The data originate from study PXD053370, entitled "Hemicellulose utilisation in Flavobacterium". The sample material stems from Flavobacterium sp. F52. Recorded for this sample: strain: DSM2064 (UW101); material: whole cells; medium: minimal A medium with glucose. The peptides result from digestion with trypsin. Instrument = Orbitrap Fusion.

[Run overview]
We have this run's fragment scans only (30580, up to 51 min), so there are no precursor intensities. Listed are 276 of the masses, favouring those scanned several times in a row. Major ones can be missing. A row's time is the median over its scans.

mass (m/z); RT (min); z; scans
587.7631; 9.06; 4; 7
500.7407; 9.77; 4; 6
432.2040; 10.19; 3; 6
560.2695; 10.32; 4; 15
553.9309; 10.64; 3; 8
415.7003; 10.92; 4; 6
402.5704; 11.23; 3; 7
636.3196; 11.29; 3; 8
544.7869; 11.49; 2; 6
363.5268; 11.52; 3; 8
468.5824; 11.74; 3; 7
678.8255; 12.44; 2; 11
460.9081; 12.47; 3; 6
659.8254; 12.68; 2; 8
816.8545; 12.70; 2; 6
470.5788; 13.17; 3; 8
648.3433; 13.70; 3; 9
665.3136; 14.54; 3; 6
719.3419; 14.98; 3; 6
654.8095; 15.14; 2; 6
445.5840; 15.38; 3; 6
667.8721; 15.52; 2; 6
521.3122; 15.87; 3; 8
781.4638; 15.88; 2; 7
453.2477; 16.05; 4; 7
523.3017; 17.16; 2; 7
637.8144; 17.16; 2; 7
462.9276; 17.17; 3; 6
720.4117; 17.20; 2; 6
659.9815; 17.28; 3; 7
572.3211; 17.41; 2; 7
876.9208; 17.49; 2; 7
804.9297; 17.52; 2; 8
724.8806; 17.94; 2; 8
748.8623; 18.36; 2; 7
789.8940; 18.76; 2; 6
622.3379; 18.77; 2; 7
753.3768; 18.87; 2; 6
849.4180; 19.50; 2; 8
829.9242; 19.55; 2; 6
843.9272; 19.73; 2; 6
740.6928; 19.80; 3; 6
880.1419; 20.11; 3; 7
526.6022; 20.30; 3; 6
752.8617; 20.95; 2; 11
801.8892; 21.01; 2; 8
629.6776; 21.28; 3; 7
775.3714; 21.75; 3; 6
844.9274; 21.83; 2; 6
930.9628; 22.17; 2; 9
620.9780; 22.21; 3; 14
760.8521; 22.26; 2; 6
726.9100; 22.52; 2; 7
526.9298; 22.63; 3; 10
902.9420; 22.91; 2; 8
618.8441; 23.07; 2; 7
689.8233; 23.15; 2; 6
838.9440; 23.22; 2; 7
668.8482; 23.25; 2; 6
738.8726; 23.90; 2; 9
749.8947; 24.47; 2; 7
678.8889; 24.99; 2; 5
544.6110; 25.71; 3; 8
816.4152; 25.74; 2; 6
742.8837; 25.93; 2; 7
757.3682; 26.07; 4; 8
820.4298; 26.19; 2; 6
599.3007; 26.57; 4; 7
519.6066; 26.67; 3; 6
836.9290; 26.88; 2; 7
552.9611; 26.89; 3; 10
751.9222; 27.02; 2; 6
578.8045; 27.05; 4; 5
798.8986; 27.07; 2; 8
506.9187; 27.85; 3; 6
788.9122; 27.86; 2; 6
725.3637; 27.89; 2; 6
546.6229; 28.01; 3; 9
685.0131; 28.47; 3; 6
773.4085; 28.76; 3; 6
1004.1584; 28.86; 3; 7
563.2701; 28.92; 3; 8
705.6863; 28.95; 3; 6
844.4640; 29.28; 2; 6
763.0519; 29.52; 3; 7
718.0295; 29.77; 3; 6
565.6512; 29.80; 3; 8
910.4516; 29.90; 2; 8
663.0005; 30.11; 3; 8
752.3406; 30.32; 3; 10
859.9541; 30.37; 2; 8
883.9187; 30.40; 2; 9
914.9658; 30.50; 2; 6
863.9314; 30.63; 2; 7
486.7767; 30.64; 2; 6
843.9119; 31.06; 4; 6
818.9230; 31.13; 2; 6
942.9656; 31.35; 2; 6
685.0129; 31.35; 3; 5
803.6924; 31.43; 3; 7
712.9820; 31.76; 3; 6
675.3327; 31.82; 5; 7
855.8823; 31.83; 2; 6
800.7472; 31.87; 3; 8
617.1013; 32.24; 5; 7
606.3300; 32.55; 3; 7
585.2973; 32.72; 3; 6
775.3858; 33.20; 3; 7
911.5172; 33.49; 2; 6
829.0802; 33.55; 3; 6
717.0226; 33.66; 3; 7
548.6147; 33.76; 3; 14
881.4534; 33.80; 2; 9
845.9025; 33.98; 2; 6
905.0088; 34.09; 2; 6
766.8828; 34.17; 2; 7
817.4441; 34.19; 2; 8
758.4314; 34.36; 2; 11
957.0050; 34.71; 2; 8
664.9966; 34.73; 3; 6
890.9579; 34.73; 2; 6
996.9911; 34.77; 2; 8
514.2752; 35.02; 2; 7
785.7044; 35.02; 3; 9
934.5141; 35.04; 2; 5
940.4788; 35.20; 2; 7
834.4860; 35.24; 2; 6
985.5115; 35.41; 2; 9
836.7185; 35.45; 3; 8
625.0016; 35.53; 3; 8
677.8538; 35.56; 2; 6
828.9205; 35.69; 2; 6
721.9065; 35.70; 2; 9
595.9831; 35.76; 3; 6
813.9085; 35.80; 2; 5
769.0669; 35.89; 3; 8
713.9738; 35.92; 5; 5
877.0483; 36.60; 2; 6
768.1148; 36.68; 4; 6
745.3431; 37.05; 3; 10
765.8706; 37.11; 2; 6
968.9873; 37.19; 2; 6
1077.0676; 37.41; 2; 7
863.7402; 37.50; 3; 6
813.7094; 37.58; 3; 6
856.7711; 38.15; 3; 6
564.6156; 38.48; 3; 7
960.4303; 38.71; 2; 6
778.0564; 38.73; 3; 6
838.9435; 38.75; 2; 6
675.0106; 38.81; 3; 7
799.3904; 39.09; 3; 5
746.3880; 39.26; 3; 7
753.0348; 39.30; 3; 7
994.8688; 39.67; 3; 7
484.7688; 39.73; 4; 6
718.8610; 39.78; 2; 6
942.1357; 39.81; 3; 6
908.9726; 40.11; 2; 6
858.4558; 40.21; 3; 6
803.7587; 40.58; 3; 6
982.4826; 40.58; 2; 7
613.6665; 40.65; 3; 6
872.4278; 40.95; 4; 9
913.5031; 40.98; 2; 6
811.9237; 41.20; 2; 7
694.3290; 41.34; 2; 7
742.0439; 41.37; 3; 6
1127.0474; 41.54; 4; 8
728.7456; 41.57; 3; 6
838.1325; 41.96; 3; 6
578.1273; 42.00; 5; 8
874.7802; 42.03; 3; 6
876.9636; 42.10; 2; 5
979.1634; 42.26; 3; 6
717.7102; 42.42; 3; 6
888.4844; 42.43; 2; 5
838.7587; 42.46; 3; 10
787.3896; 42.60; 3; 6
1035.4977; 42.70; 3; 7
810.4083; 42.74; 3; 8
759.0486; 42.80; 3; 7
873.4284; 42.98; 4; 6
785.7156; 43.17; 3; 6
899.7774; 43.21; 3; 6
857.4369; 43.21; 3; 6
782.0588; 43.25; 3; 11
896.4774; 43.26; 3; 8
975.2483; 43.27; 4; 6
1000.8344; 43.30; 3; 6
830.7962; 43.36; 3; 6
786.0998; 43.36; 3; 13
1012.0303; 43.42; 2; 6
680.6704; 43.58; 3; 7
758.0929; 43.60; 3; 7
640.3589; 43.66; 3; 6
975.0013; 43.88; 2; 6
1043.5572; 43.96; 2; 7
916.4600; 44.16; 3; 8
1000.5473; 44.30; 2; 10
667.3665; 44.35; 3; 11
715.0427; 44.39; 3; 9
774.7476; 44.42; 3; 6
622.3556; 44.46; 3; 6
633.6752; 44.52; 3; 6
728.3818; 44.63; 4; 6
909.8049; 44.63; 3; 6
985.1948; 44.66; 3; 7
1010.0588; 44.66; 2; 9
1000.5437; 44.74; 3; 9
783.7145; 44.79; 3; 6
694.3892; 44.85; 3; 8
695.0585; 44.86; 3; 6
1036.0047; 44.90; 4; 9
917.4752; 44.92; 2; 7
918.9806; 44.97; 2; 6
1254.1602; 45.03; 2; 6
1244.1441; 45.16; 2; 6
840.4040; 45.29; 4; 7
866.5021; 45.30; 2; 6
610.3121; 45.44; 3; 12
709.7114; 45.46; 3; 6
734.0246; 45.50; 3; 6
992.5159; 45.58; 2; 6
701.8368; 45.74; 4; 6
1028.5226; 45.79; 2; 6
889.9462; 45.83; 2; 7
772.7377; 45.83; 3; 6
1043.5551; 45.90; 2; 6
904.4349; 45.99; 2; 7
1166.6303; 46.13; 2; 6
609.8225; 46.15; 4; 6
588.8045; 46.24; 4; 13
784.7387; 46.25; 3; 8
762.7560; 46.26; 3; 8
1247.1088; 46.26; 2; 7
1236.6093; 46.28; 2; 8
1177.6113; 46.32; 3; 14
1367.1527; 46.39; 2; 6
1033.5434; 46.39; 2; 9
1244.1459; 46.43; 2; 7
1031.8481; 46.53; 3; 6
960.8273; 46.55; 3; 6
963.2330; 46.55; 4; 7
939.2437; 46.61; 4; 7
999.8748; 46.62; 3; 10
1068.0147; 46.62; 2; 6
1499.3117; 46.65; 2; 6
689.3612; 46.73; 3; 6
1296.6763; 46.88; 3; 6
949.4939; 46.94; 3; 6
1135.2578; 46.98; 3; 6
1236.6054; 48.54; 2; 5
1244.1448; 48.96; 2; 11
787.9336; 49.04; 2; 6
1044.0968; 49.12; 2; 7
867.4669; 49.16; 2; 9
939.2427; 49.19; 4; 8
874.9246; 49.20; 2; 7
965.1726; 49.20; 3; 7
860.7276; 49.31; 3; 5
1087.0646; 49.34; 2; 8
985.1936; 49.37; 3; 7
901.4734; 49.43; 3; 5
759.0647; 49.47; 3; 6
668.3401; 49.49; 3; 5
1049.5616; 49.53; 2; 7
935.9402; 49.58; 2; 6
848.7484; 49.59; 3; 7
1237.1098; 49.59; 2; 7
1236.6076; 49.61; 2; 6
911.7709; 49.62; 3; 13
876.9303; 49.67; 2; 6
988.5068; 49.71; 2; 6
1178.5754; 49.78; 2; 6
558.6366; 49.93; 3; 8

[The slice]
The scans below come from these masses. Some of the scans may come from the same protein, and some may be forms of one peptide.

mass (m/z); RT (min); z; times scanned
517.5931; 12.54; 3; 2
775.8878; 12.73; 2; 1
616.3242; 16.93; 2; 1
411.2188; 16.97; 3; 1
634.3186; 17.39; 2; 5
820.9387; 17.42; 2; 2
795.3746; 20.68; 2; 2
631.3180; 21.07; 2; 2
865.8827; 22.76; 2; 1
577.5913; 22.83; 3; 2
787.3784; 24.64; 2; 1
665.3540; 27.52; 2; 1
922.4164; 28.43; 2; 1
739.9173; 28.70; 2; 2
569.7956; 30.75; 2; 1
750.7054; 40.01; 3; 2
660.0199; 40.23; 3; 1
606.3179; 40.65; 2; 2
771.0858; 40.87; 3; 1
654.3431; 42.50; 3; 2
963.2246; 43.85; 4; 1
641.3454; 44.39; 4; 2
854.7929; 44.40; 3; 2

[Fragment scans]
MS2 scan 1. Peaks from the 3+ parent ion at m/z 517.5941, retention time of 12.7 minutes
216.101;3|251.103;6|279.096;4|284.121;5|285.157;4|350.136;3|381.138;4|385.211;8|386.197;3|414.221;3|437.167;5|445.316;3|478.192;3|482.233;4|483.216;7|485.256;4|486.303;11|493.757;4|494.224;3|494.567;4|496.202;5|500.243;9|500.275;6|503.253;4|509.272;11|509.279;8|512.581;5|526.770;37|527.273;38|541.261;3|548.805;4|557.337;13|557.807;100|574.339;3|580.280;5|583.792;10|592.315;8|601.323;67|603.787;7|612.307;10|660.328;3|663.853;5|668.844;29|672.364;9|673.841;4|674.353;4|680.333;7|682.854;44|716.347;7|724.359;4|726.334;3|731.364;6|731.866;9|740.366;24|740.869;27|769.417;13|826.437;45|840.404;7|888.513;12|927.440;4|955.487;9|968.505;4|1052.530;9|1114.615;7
Marked peaks:
y4 445.32
y8 888.51
y9^2 509.28
y10 1114.62
y10^2 557.81
y11^2 601.32
y12^2 682.85
y13^2 740.37
b3 350.14
b4 437.17
y5-NH3 557.34
y9-H2O^2 500.28
y10-H2O^2 548.81
y11-H2O^2 592.32
y12-H2O^2 673.84
y12-NH3^2 674.35
y13-H2O^2 731.36
y13-NH3^2 731.87
internal-YS 251.10
internal-DY 279.10
internal-PEG 284.12
internal-PEGKE 541.26
y13^2 M+1 740.87
Potential peptides:
- ADYSPEGKEEGLKK (99%)
Probable co-eluting peptide: SQIGNPEGPDAPNKK, charge 3, m/z 517.93; its peaks: y4 486.30, b5 500.24, y6 672.36, y7 769.42, y8 826.44, y9 955.49, y10 1052.53

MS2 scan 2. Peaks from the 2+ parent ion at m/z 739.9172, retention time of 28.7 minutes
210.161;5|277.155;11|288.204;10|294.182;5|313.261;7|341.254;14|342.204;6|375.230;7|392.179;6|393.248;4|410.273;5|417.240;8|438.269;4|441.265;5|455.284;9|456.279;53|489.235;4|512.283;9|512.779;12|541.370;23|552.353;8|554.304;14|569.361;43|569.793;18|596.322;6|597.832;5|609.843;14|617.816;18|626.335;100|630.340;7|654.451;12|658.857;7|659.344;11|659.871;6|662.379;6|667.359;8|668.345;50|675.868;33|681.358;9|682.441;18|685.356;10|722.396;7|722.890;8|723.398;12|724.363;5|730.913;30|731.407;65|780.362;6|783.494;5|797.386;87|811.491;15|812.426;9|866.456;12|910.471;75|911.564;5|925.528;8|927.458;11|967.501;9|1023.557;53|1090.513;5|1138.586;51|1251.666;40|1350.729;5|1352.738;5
Marked peaks:
y2 288.20
y3 417.24
y4 554.30
y5 668.35
y6 797.39
y7 910.47
y8 1023.56
y8^2 512.28
y9 1138.59
y9^2 569.79
y10 1251.67
y10^2 626.34
y11 1350.73
y11^2 675.87
b3 341.25
b4 456.28
b5 569.36
b6 682.44
b7 811.49
b8 925.53
b10^2 596.32
y6-NH3 780.36
y10-NH3^2 617.82
y11-NH3^2 667.36
b2-H2O 210.16
b4-H2O 438.27
a3 313.26
a5 541.37
a6 654.45
a7 783.49
p-H2O^2 730.91
p-NH3^2 731.41
internal-LDL 342.20
internal-LDLL 455.28
Potential peptides:
- KVLDLLENHEIR (99%)

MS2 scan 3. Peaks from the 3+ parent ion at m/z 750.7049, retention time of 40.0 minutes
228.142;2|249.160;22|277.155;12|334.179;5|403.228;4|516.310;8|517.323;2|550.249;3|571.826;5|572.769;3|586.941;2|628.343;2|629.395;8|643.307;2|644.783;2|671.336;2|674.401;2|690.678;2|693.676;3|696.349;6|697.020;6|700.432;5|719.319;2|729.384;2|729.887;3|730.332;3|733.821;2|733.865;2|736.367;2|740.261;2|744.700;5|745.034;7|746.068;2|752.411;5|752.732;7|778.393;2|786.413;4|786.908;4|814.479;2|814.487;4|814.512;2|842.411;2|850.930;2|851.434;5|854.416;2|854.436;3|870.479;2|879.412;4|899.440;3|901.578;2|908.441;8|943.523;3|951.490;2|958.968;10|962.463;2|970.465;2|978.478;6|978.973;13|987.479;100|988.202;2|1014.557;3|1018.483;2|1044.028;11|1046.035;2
Marked peaks:
y4 403.23
y5 516.31
y6 629.40
y7 700.43
y8 814.48
y9 943.52
y10 1014.56
y11^2 571.83
y13^2 729.38
y14^2 786.41
y15^2 850.93
y16^2 908.44
y17^2 958.97
y18^2 987.48
y19^2 1044.03
y19^3 696.35
b2 277.16
b3 334.18
b5 550.25
y15-NH3^2 842.41
y16-H2O^2 899.44
y18-H2O^2 978.48
y18-NH3^2 978.97
a2 249.16
p-H2O^3 744.70
p-NH3^3 745.03
y14^2 M+1 786.91
Potential peptides:
- YIGTDENWEKAENAIINAAK (99%)

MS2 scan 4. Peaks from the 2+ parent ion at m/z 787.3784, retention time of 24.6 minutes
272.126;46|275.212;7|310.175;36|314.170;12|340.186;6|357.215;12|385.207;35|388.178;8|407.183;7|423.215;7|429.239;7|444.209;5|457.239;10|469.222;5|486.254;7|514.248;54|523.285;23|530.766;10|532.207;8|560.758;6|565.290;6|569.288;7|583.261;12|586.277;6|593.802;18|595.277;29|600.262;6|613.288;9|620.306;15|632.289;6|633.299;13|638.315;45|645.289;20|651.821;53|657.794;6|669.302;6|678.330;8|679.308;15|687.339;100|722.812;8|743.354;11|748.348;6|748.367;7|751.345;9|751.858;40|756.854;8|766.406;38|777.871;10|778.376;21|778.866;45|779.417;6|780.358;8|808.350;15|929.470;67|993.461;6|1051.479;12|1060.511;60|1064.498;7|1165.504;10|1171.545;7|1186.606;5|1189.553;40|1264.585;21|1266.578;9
Marked peaks:
y2 310.18
y4 523.29
y5 638.32
y6 766.41
y7 929.47
y8 1060.51
y9 1189.55
y9^2 595.28
y10^2 651.82
y11^2 687.34
y12^2 751.86
b3 272.13
b4 385.21
b5 514.25
b6 645.29
b7 808.35
b9 1051.48
b10 1165.50
b10^2 583.26
b11 1264.59
y5-H2O 620.31
y9-H2O 1171.55
y9-H2O^2 586.28
y11-H2O^2 678.33
y12-NH3^2 743.35
a4 357.22
a5 486.25
a7 780.36
p-H2O^2 778.38
p-NH3^2 778.87
internal-EAL 314.17
internal-KDNV 457.24
Potential peptides:
- AEALEMYKDNVYK (99%)

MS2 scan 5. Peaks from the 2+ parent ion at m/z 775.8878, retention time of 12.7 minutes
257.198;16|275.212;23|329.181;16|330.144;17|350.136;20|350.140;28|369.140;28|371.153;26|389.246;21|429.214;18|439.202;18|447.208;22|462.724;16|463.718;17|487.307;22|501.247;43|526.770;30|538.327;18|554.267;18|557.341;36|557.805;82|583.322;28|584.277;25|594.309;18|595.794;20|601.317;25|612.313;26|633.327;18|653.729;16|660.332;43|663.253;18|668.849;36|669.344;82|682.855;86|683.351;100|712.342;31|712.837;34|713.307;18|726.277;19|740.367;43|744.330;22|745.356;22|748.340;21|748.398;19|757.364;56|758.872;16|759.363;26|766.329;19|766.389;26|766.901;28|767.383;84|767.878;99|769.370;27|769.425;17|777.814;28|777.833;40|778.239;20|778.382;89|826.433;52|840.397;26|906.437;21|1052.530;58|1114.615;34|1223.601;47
Same neutral mass as scan 1, in a different charge state and at about the same time. The peaks in common include scan 1's b3, y10, y10^2, y11^2, y12^2 and y13^2.
Marked peaks:
y2 275.21
y10 1114.62
y10^2 557.81
y11^2 601.32
y12^2 682.86
y13^2 740.37
b3 350.14
b6 663.25
y2-H2O 257.20
p-NH3^2 767.38
y12^2 M+1 683.35
p-NH3^2 M+1 767.88
Potential peptides:
- ADYSPEGKEEGLKK (90%)
Probable co-eluting peptide: SQIGNPEGPDAPNKK, charge 2, m/z 776.39; its peaks: b3 329.18, y5 557.34, y10 1052.53, y12 1223.60

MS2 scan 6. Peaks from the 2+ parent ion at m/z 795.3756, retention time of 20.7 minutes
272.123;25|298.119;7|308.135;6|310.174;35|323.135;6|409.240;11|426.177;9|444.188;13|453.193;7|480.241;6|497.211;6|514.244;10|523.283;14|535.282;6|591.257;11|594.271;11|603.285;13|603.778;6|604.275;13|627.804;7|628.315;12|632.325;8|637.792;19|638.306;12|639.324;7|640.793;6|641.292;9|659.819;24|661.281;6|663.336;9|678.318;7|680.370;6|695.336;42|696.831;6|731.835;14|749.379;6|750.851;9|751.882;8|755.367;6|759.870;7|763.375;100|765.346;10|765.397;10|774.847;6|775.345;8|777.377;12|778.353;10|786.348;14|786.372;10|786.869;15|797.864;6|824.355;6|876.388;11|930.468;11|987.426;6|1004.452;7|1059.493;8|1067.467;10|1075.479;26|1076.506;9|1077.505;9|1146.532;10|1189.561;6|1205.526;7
Against scan 4, this peptide measures about 15.99 Da heavier. Recurring here: that scan's b3, b5, y2, y4 and y5. Moved by the same mass, divided by the ion's charge: that scan's b6 to 661.28, b7 to 824.36, b9 to 1067.47, b10^2 to 591.26, y8 to 1076.51.
Marked peaks:
y2 310.17
y3 409.24
y4 523.28
y5 638.31
y8 1076.51
y9^2 603.29
y10^2 659.82
y11^2 695.34
y12^2 759.87
b3 272.12
b5 514.24
b6 661.28
b7 824.36
b9 1067.47
b10^2 591.26
b11^2 640.79
y6-NH3 749.38
y8-NH3 1059.49
y9-H2O^2 594.27
y11-CH4SO^2 663.34
y12-H2O^2 750.85
p-CH4SO^2 763.38
p-H2O^2 786.37
p-NH3^2 786.87
b11^2 M+1 641.29
y8 M+1 1077.51
Potential peptides:
- AEALEM(ox)YKDNVYK (99%)

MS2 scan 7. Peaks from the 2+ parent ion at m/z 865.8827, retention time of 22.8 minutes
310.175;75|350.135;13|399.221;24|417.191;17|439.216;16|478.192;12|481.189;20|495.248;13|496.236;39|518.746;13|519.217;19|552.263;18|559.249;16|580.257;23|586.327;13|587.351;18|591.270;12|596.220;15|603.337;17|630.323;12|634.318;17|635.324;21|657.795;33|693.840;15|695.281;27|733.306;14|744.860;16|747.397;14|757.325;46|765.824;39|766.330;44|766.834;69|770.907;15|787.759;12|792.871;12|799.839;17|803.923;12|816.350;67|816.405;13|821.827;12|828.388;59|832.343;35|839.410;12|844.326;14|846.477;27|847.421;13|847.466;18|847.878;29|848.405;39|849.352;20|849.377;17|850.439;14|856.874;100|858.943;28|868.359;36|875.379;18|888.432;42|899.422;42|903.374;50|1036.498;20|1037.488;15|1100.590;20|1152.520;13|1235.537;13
Marked peaks:
y2 310.18
y3 439.22
y4 496.24
y7 828.39
y8 899.42
y9 1036.50
y9^2 518.75
y11^2 657.80
y13^2 765.82
y14^2 816.35
b4 417.19
b5 580.26
b6 695.28
b7 832.34
b8 903.37
b11 1235.54
y13-NH3^2 757.33
a5 552.26
p-H2O^2 856.87
internal-GEY 350.14
internal-TTDY 481.19
y13^2 M+1 766.33
y13^2 M+2 766.83
Potential peptides:
- VTTDYDHAANFGEYK (99%)

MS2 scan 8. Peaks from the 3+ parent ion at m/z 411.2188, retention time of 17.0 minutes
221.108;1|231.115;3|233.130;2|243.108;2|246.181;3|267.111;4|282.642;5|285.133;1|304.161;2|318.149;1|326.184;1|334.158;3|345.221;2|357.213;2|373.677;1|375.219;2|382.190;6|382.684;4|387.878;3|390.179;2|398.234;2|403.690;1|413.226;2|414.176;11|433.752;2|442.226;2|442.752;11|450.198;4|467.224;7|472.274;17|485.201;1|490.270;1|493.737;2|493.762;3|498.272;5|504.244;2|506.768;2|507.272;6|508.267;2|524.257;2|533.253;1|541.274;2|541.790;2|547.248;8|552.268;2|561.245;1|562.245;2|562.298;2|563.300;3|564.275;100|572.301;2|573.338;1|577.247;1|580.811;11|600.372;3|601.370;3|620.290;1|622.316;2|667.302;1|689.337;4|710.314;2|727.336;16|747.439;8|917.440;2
Marked peaks:
y2 246.18
y3 375.22
y4 472.27
y5 600.37
y6 747.44
y7^2 442.75
y8^2 507.27
y9^2 580.81
b4^2 243.11
b8^2 493.74
y3-H2O 357.21
y7-H2O^2 433.75
y8-H2O^2 498.27
y9-NH3^2 572.30
internal-HFK 413.23
internal-FEH 414.18
internal-FEHF 561.25
Potential peptides:
- AFEHFKPEVK (99%)

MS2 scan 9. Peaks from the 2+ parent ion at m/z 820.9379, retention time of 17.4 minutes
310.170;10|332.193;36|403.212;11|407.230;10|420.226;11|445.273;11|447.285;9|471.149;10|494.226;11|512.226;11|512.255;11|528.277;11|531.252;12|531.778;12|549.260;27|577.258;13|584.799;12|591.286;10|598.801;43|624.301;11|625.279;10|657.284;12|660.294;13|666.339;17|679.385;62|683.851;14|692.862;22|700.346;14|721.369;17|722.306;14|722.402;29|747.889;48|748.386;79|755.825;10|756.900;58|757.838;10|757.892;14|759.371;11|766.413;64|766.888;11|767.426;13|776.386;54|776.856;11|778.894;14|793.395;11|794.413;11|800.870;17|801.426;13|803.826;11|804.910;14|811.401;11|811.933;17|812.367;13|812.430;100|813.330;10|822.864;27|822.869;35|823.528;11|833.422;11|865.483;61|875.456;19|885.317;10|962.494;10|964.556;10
Marked peaks:
y3 332.19
y4 445.27
y6 679.39
y7 766.41
y8 865.48
y9 964.56
y12^2 692.86
y13^2 721.37
y14^2 756.90
b4 420.23
b5 549.26
b7 776.39
b8 875.46
b9 962.49
b11^2 598.80
b13^2 683.85
b14^2 747.89
y14-NH3^2 748.39
b5-H2O 531.25
b6-NH3 660.29
b7-NH3 759.37
p-H2O^2 811.93
p-NH3^2 812.43
Potential peptides:
- KAGYEQVVSPHIGQK (99%)

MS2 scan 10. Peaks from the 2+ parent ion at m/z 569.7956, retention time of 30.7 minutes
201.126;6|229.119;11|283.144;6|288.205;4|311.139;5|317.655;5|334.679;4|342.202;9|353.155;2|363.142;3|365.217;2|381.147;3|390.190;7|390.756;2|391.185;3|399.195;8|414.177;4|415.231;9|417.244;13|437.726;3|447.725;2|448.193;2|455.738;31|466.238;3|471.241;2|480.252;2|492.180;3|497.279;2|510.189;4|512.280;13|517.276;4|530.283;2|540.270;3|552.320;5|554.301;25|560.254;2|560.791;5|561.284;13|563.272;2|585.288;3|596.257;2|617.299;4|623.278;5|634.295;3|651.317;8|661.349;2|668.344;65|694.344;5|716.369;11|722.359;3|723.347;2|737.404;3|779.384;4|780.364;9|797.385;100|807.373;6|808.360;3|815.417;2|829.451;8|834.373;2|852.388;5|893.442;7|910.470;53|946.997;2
Compared with scan 2, the neutral mass is about 340.24 Da lighter. Shared peaks include that scan's y2, y3, y4, y5, y6, y7 and y8^2. Moved by the same mass: scan 2's b5 to 229.12 (b2 here), b6 to 342.20 (b3 here), b7 to 471.24 (b4 here), b8 to 585.29 (b5 here).
Marked peaks:
y2 288.21
y3 417.24
y4 554.30
y5 668.34
y5^2 334.68
y6 797.39
y6^2 399.20
y7 910.47
y7^2 455.74
y8^2 512.28
b2 229.12
b3 342.20
b4 471.24
b5 585.29
y5-NH3 651.32
y6-H2O 779.38
y6-NH3 780.36
y6-H2O^2 390.19
y7-NH3 893.44
a2 201.13
p-H2O^2 560.79
p-NH3^2 561.28
internal-ENH-H2O 363.14
internal-ENH 381.15
internal-ENHE 510.19
Potential peptides:
- DLLENHEIR (99%)

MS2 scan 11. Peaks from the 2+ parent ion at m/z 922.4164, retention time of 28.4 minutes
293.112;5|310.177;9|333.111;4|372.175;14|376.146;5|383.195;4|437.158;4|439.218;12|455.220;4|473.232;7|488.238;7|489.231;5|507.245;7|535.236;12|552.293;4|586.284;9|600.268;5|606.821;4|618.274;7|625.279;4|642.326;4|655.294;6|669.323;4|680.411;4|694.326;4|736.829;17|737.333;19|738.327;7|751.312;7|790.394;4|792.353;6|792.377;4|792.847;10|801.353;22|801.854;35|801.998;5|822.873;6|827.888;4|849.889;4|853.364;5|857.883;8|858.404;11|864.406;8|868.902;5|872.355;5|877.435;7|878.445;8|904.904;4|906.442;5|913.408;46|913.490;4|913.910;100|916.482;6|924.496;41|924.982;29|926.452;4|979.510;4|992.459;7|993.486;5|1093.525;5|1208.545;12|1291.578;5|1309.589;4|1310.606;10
Marked peaks:
y2 310.18
y3 439.22
y4 586.28
y6 877.44
y7 992.46
y8 1093.53
y9 1208.55
y10 1309.59
y10^2 655.29
y11^2 736.83
y12^2 801.35
y13^2 857.88
b3 372.18
b4 535.24
b6 751.31
y10-H2O 1291.58
y12-H2O^2 792.35
y12-NH3^2 792.85
b5-H2O 618.27
a4 507.25
p-H2O^2 913.41
p-NH3^2 913.91
internal-EY 293.11
y11^2 M+1 737.33
y12^2 M+1 801.85
Potential peptides:
- ELEYTDTDYKFEYK (99%)

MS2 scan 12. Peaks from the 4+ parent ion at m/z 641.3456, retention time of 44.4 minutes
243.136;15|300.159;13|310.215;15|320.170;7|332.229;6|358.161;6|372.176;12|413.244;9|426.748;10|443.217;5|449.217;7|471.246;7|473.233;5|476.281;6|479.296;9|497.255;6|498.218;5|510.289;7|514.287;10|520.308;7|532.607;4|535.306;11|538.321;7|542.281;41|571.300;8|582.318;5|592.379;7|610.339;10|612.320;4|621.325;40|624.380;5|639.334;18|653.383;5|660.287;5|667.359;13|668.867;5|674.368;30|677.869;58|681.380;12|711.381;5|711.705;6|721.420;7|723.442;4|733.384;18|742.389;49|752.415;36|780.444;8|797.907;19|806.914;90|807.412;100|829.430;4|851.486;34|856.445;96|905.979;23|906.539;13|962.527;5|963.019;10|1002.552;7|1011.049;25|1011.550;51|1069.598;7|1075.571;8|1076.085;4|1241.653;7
Marked peaks:
y3 332.23
y4 479.30
y5 592.38
y6 721.42
y8 906.54
y9 1069.60
y9^2 535.31
y11 1241.65
y11^2 621.33
y12^2 677.87
y13^2 742.39
y14^2 806.91
y15^2 856.45
y15^3 571.30
y16^2 905.98
y17^2 962.53
y18^2 1011.05
y18^3 674.37
y19^2 1075.57
b4 413.24
b5 542.28
b6 639.33
b7 752.42
b8 851.49
y11-H2O^2 612.32
y12-H2O^2 668.87
y13-H2O^2 733.38
y14-H2O^2 797.91
a5 514.29
internal-VEE 358.16
internal-ELE 372.18
internal-VELE 471.25
internal-PLVVE 538.32
y14^2 M+1 807.41
y18^2 M+1 1011.55
Potential peptides:
- AVELEPLVVEELGDYGKELFGKK (99%)

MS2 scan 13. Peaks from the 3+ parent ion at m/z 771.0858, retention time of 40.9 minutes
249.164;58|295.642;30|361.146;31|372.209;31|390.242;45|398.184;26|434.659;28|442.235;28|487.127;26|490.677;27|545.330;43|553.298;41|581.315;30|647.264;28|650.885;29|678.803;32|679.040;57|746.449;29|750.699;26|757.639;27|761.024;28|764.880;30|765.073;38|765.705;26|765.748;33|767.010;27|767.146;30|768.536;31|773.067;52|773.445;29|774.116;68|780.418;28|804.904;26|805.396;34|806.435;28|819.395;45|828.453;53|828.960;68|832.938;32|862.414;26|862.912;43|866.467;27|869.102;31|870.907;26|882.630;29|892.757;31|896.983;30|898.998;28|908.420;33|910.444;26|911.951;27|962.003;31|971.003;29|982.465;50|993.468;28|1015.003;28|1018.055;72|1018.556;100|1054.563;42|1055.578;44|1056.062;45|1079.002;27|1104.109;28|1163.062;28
Marked peaks:
y5 545.33
y14^2 828.45
y15^2 896.98
y17^2 1018.06
y17^3 679.04
b3 390.24
b6 819.40
b17^2 1054.56
y7-H2O 773.45
a2 249.16
p-H2O^3 765.07
y14^2 M+1 828.96
y17^2 M+1 1018.56
Potential peptides:
- YILEHYTFLSRPVFIIDGK (90%)

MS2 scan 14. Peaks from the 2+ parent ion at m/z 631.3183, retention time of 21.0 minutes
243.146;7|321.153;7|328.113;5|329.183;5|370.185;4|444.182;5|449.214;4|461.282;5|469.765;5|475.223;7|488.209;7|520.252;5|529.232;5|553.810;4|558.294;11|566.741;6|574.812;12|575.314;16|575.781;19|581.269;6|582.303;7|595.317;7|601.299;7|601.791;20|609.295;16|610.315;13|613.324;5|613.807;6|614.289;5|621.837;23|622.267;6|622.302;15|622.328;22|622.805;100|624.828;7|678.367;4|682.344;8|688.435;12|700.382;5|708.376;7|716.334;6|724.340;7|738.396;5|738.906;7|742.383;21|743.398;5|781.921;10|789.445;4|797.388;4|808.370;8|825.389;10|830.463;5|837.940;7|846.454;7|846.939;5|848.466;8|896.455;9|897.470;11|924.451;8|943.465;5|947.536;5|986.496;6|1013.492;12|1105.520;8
Marked peaks:
y5 595.32
y6 742.38
y9 1105.52
b4 520.25
b6 724.34
b7 825.39
b8 924.45
y2-NH3 321.15
b7-NH3 808.37
a7 797.39
a8 896.46
p-H2O^2 622.30
p-NH3^2 622.81
Potential peptides:
- RYAEFGTVYR (99%)

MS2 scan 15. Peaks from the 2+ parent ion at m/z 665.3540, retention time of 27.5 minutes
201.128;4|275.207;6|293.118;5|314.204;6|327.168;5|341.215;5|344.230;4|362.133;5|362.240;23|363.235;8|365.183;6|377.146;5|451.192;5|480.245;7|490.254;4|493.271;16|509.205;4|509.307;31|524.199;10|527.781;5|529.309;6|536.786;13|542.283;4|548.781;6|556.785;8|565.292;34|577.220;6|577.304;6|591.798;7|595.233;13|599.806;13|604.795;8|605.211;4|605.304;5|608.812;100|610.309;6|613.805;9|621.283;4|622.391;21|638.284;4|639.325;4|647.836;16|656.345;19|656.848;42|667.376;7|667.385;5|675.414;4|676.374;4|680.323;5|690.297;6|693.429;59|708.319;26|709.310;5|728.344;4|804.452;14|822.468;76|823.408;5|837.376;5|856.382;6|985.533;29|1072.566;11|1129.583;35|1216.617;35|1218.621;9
Marked peaks:
y2 275.21
y3 362.24
y4 509.31
y5 622.39
y6 693.43
y7 822.47
y8 985.53
y8^2 493.27
y9 1072.57
y9^2 536.79
y10 1129.58
y10^2 565.29
y11 1216.62
y11^2 608.81
b7 708.32
y3-H2O 344.23
y6-H2O 675.41
y7-H2O 804.45
y9-H2O^2 527.78
y10-NH3^2 556.79
y11-H2O^2 599.81
b4-H2O 327.17
a7 680.32
p-H2O^2 656.35
Potential peptides:
- LSGSYEALFSKK (99%)

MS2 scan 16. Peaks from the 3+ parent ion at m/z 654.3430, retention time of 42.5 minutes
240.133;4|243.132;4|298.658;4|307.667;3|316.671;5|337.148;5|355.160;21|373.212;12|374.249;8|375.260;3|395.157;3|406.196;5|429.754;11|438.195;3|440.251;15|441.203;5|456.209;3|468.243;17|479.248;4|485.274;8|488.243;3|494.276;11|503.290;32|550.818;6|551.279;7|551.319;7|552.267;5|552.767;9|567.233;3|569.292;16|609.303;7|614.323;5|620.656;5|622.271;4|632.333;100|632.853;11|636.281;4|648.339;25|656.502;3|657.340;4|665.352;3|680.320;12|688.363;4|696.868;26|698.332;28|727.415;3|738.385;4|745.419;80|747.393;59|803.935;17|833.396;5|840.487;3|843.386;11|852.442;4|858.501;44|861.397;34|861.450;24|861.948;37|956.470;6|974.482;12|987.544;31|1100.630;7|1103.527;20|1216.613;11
Marked peaks:
y3 374.25
y4 503.29
y5 632.33
y5^2 316.67
y6 745.42
y6^2 373.21
y7 858.50
y7^2 429.75
y8 987.54
y8^2 494.28
y9 1100.63
y9^2 550.82
y11^2 696.87
y12^2 747.39
y13^2 803.94
y14^2 861.45
b2 240.13
b3 355.16
b4 468.24
b5 569.29
b6 698.33
b7 861.40
b8 974.48
b9 1103.53
b9^2 552.27
b10 1216.61
b11^2 665.35
y5-H2O 614.32
y5-H2O^2 307.67
y6-H2O 727.42
y7-H2O 840.49
y11-NH3^2 688.36
y12-H2O^2 738.39
y14-H2O^2 852.44
b3-H2O 337.15
b5-H2O 551.28
b6-H2O 680.32
b7-H2O 843.39
b8-H2O 956.47
a4 440.25
a7 833.40
p-H2O^3 648.34
internal-LE 243.13
internal-EYL 406.20
y9^2 M+1 551.32
y14^2 M+1 861.95
Potential peptides:
- (pyro)-QKDLTEYLELLEEAKR (99%)

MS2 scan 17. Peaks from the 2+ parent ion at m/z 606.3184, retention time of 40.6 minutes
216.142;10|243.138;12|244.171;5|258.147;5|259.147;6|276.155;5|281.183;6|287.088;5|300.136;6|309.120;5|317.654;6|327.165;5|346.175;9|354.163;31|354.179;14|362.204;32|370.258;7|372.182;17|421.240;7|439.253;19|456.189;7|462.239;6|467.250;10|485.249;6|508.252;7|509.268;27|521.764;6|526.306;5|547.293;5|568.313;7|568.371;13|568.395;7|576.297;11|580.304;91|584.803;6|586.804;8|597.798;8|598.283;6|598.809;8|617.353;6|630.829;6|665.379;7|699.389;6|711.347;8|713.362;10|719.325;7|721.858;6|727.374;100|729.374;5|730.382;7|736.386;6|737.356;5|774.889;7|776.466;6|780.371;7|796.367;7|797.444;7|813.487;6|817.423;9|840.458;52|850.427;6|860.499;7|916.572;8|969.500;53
Marked peaks:
y3 362.20
y4 509.27
y5 580.30
y6 727.37
y7 840.46
y8 969.50
y8^2 485.25
b2 243.14
b3 372.18
b7 850.43
y2-NH3 258.15
b3-H2O 354.16
b4-H2O 467.25
p-NH3^2 597.80
Potential peptides:
- ELELFAFSQK (99%)

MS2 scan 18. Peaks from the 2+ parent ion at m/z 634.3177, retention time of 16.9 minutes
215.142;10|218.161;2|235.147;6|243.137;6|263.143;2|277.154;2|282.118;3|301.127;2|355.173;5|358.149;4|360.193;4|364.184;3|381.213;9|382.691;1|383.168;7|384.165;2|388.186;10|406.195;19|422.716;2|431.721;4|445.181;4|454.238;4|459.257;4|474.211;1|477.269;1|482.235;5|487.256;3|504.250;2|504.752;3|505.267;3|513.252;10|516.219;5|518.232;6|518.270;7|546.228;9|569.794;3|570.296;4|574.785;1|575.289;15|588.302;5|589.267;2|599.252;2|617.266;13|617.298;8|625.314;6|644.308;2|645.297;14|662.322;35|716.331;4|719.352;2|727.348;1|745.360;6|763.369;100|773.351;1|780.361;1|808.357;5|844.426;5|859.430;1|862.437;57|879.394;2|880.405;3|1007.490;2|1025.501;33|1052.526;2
Marked peaks:
y3 381.21
y4 518.27
y5 575.29
y6 662.32
y7 763.37
y8 862.44
y8^2 431.72
y9 1025.50
y9^2 513.25
y10^2 569.79
b2 243.14
b3 406.20
b4 505.27
y3-NH3 364.18
y6-H2O 644.31
y6-NH3 645.30
y7-H2O 745.36
y8-H2O 844.43
y8-H2O^2 422.72
y9-H2O 1007.49
y9-H2O^2 504.25
b3-H2O 388.19
b4-H2O 487.26
b5-H2O 588.30
a2 215.14
a4 477.27
p-H2O^2 625.31
internal-LY 277.15
internal-SGH 282.12
internal-HY 301.13
internal-GHY 358.15
internal-TSGH 383.17
internal-SGHY 445.18
y9-H2O^2 M+1 504.75
y10^2 M+1 570.30
Potential peptides:
- ELYVTSGHYAK (99%)

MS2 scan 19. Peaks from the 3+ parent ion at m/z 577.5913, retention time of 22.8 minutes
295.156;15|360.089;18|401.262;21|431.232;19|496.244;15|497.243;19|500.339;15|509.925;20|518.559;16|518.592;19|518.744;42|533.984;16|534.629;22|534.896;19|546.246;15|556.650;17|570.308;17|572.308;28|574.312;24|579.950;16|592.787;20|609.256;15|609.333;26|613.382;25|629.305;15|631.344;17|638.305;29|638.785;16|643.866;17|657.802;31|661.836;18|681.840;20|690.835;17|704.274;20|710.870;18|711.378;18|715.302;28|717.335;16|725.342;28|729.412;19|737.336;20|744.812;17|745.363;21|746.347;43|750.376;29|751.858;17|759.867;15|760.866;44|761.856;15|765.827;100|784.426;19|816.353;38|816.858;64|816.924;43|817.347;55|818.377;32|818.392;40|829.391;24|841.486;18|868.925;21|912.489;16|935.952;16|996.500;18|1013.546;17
The same neutral mass as scan 7, at another charge and at about the same time. The peaks in common include that scan's y4, y9^2, y11^2, y13^2 and y14^2.
Marked peaks:
y4 496.24
y9^2 518.74
y11^2 657.80
y12^2 715.30
y13^2 765.83
y14^2 816.35
b11-H2O^2 609.26
y14^2 M+1 816.86
Potential peptides:
- VTTDYDHAANFGEYK (90%)

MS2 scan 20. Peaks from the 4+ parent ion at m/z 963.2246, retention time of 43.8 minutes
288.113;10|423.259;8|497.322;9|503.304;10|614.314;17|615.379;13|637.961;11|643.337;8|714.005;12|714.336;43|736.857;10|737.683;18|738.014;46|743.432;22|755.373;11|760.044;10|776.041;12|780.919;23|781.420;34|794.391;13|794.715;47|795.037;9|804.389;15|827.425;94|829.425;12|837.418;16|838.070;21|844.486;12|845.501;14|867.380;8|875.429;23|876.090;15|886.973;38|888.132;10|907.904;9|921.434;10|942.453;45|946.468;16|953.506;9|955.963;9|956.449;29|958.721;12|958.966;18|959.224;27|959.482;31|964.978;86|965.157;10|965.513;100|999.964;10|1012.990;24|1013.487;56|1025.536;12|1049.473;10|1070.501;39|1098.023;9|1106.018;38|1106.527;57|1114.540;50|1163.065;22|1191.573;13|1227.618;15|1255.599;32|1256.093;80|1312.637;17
Marked peaks:
y3 423.26
y5 643.34
y7 827.43
y8 942.45
y9 1013.49
y10 1114.54
y11 1227.62
y11^2 614.31
b7 755.37
b18^2 956.45
b18^3 637.96
b19^2 1012.99
b20^2 1070.50
b20^3 714.01
b21^2 1106.02
b21^3 737.68
b23^3 794.39
b24^2 1255.60
b27^3 946.47
p-H2O^4 958.72
p-NH3^4 958.97
b21^3 M+1 738.01
p-NH3^4 M+1 959.22
p-NH3^4 M+2 959.48
b21^2 M+1 1106.53
b24^2 M+1 1256.09
Potential peptides:
- NVGALYHTASYADKDYAAIDALGEILTADPSGYLYK (90%)

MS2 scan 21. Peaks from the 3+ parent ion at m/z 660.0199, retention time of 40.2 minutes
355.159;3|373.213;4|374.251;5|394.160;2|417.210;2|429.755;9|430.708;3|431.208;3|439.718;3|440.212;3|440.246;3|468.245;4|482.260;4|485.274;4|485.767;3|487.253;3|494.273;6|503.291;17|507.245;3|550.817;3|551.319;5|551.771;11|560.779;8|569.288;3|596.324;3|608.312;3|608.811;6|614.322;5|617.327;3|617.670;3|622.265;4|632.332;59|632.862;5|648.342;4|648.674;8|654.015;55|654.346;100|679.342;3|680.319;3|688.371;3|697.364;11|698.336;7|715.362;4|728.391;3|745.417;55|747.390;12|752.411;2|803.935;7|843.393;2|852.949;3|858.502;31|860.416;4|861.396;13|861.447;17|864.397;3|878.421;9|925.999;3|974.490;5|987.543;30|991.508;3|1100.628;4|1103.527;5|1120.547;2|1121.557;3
Against scan 16, the neutral mass is about 17.03 Da heavier. The peaks in common include scan 16's y7^2, y8, y8^2, y9, y9^2, y12^2, y13^2 and y14^2. Moved by the same mass: scan 16's b4 to 485.27, b6 to 715.36, b7 to 878.42, b8 to 991.51, b9 to 1120.55.
Marked peaks:
y3 374.25
y4 503.29
y5 632.33
y6 745.42
y6^2 373.21
y7 858.50
y7^2 429.76
y8 987.54
y8^2 494.27
y9 1100.63
y9^2 550.82
y12^2 747.39
y13^2 803.94
y14^2 861.45
b4 485.27
b6 715.36
b7 878.42
b7^2 439.72
b8 991.51
b9 1120.55
b9^2 560.78
b10^2 617.33
y5-H2O 614.32
y6-NH3 728.39
y8-NH3^2 485.77
b3-NH3 355.16
b4-NH3 468.25
b5-NH3 569.29
b6-NH3 698.34
b7-H2O 860.42
b7-NH3 861.40
b7-H2O^2 430.71
b8-NH3 974.49
b8-H2O^2 487.25
b9-NH3 1103.53
b9-H2O^2 551.77
b10-H2O^2 608.31
b10-NH3^2 608.81
p-H2O^3 654.02
p-NH3^3 654.35
internal-TEY 394.16
internal-LTEY 507.25
b9 M+1 1121.56
Potential peptides:
- QKDLTEYLELLEEAKR (99%)

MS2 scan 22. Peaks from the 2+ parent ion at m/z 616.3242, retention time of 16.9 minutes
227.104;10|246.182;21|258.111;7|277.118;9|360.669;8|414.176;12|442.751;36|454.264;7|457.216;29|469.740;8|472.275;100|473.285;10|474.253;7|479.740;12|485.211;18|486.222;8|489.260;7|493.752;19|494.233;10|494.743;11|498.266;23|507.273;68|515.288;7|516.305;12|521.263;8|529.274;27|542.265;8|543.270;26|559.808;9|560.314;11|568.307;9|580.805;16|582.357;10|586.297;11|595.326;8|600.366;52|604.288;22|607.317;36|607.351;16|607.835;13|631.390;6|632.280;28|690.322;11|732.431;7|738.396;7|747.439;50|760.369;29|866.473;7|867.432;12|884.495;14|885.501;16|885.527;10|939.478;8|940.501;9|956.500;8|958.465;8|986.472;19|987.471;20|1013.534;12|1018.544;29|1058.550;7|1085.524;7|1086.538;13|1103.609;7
The same neutral mass as scan 8, in a different charge state and at about the same time. Shared peaks include scan 8's y2, y4, y5, y6, y7^2, y8^2 and y9^2.
Marked peaks:
y2 246.18
y4 472.28
y5 600.37
y6 747.44
y7 884.50
y7^2 442.75
y8 1013.53
y8^2 507.27
y9^2 580.81
b4 485.21
b5 632.28
b6 760.37
b8 986.47
b9 1085.52
b9^2 543.27
y4-H2O 454.26
y5-H2O 582.36
y7-H2O 866.47
y8-H2O^2 498.27
a4 457.22
a5 604.29
p-H2O^2 607.32
internal-FE 277.12
internal-FEH 414.18
internal-EHFK 542.27
b8 M+1 987.47
Potential peptides:
- AFEHFKPEVK (99%)

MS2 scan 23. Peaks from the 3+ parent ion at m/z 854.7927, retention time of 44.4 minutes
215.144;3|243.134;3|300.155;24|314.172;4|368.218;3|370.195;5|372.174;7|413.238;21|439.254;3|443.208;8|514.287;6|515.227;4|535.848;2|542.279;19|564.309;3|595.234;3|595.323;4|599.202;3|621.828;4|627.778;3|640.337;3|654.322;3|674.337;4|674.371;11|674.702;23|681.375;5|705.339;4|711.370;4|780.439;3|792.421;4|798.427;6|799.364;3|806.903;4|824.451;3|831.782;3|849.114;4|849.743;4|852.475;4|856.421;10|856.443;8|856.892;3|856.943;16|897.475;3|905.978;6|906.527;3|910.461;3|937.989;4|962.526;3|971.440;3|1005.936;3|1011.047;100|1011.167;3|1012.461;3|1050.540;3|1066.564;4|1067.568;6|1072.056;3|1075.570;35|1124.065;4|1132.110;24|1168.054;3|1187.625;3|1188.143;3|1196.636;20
The same neutral mass as scan 12, in a different charge state and at about the same time. The peaks in common include scan 12's b5, y8, y14^2, y15^2, y16^2, y17^2, y18^2 and y19^2.
Marked peaks:
y8 906.53
y14^2 806.90
y15^2 856.44
y16^2 905.98
y17^2 962.53
y18^2 1011.05
y19^2 1075.57
y20^2 1132.11
y21^2 1196.64
b3 300.16
b4 413.24
b5 542.28
y16-NH3^2 897.48
y19-H2O^2 1066.56
y21-H2O^2 1187.63
a5 514.29
p-NH3^3 849.11
internal-EL 243.13
internal-ELE 372.17
internal-EPLV 439.25
y15^2 M+1 856.94
Potential peptides:
- AVELEPLVVEELGDYGKELFGKK (90%)

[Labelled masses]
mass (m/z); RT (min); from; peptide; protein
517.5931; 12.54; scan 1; ADYSPEGKEEGLKK; -
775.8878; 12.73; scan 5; ADYSPEGKEEGLKK; -
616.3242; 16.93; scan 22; AFEHFKPEVK; -
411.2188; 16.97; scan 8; AFEHFKPEVK; -
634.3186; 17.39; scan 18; ELYVTSGHYAK; thrS
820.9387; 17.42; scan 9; KAGYEQVVSPHIGQK; thrS
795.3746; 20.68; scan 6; AEALEM(ox)YKDNVYK; thrS
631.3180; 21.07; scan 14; RYAEFGTVYR; thrS
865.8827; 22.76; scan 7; VTTDYDHAANFGEYK; -
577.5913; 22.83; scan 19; VTTDYDHAANFGEYK; -
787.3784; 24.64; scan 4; AEALEMYKDNVYK; thrS
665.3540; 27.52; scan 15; LSGSYEALFSKK; Arsenate reductase (A0ABY0LD76)
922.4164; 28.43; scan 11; ELEYTDTDYKFEYK; -
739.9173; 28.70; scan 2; KVLDLLENHEIR; thrS
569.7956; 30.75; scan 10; DLLENHEIR; thrS
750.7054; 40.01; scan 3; YIGTDENWEKAENAIINAAK; thrS
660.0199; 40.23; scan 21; QKDLTEYLELLEEAKR; thrS
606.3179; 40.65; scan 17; ELELFAFSQK; thrS
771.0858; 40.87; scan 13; YILEHYTFLSRPVFIIDGK; Arsenate reductase (A0ABY0LD76)
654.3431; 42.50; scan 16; (pyro)-QKDLTEYLELLEEAKR; thrS
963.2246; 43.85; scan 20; NVGALYHTASYADKDYAAIDALGEILTADPSGYLYK; -
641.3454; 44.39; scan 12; AVELEPLVVEELGDYGKELFGKK; -
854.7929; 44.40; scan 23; AVELEPLVVEELGDYGKELFGKK; -

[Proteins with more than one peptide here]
- Scans 2, 3, 4, 6, 9, 10, 14, 16, 17, 18 and 21: 9 peptides of Threonine--tRNA ligase (thrS, A0ABY0M127, Flavobacterium anhuiense). These scans cover residues 143-155, 223-238, 247-256, 285-310, 355-364, 432-451 and 562-573 of its 648 residues.
- Scans 13 and 15: 2 peptides of Arsenate reductase (SAMN02927916_1128, A0ABY0LD76, Flavobacterium anhuiense). These scans cover residues 46-57 and 79-97 of its 115 residues.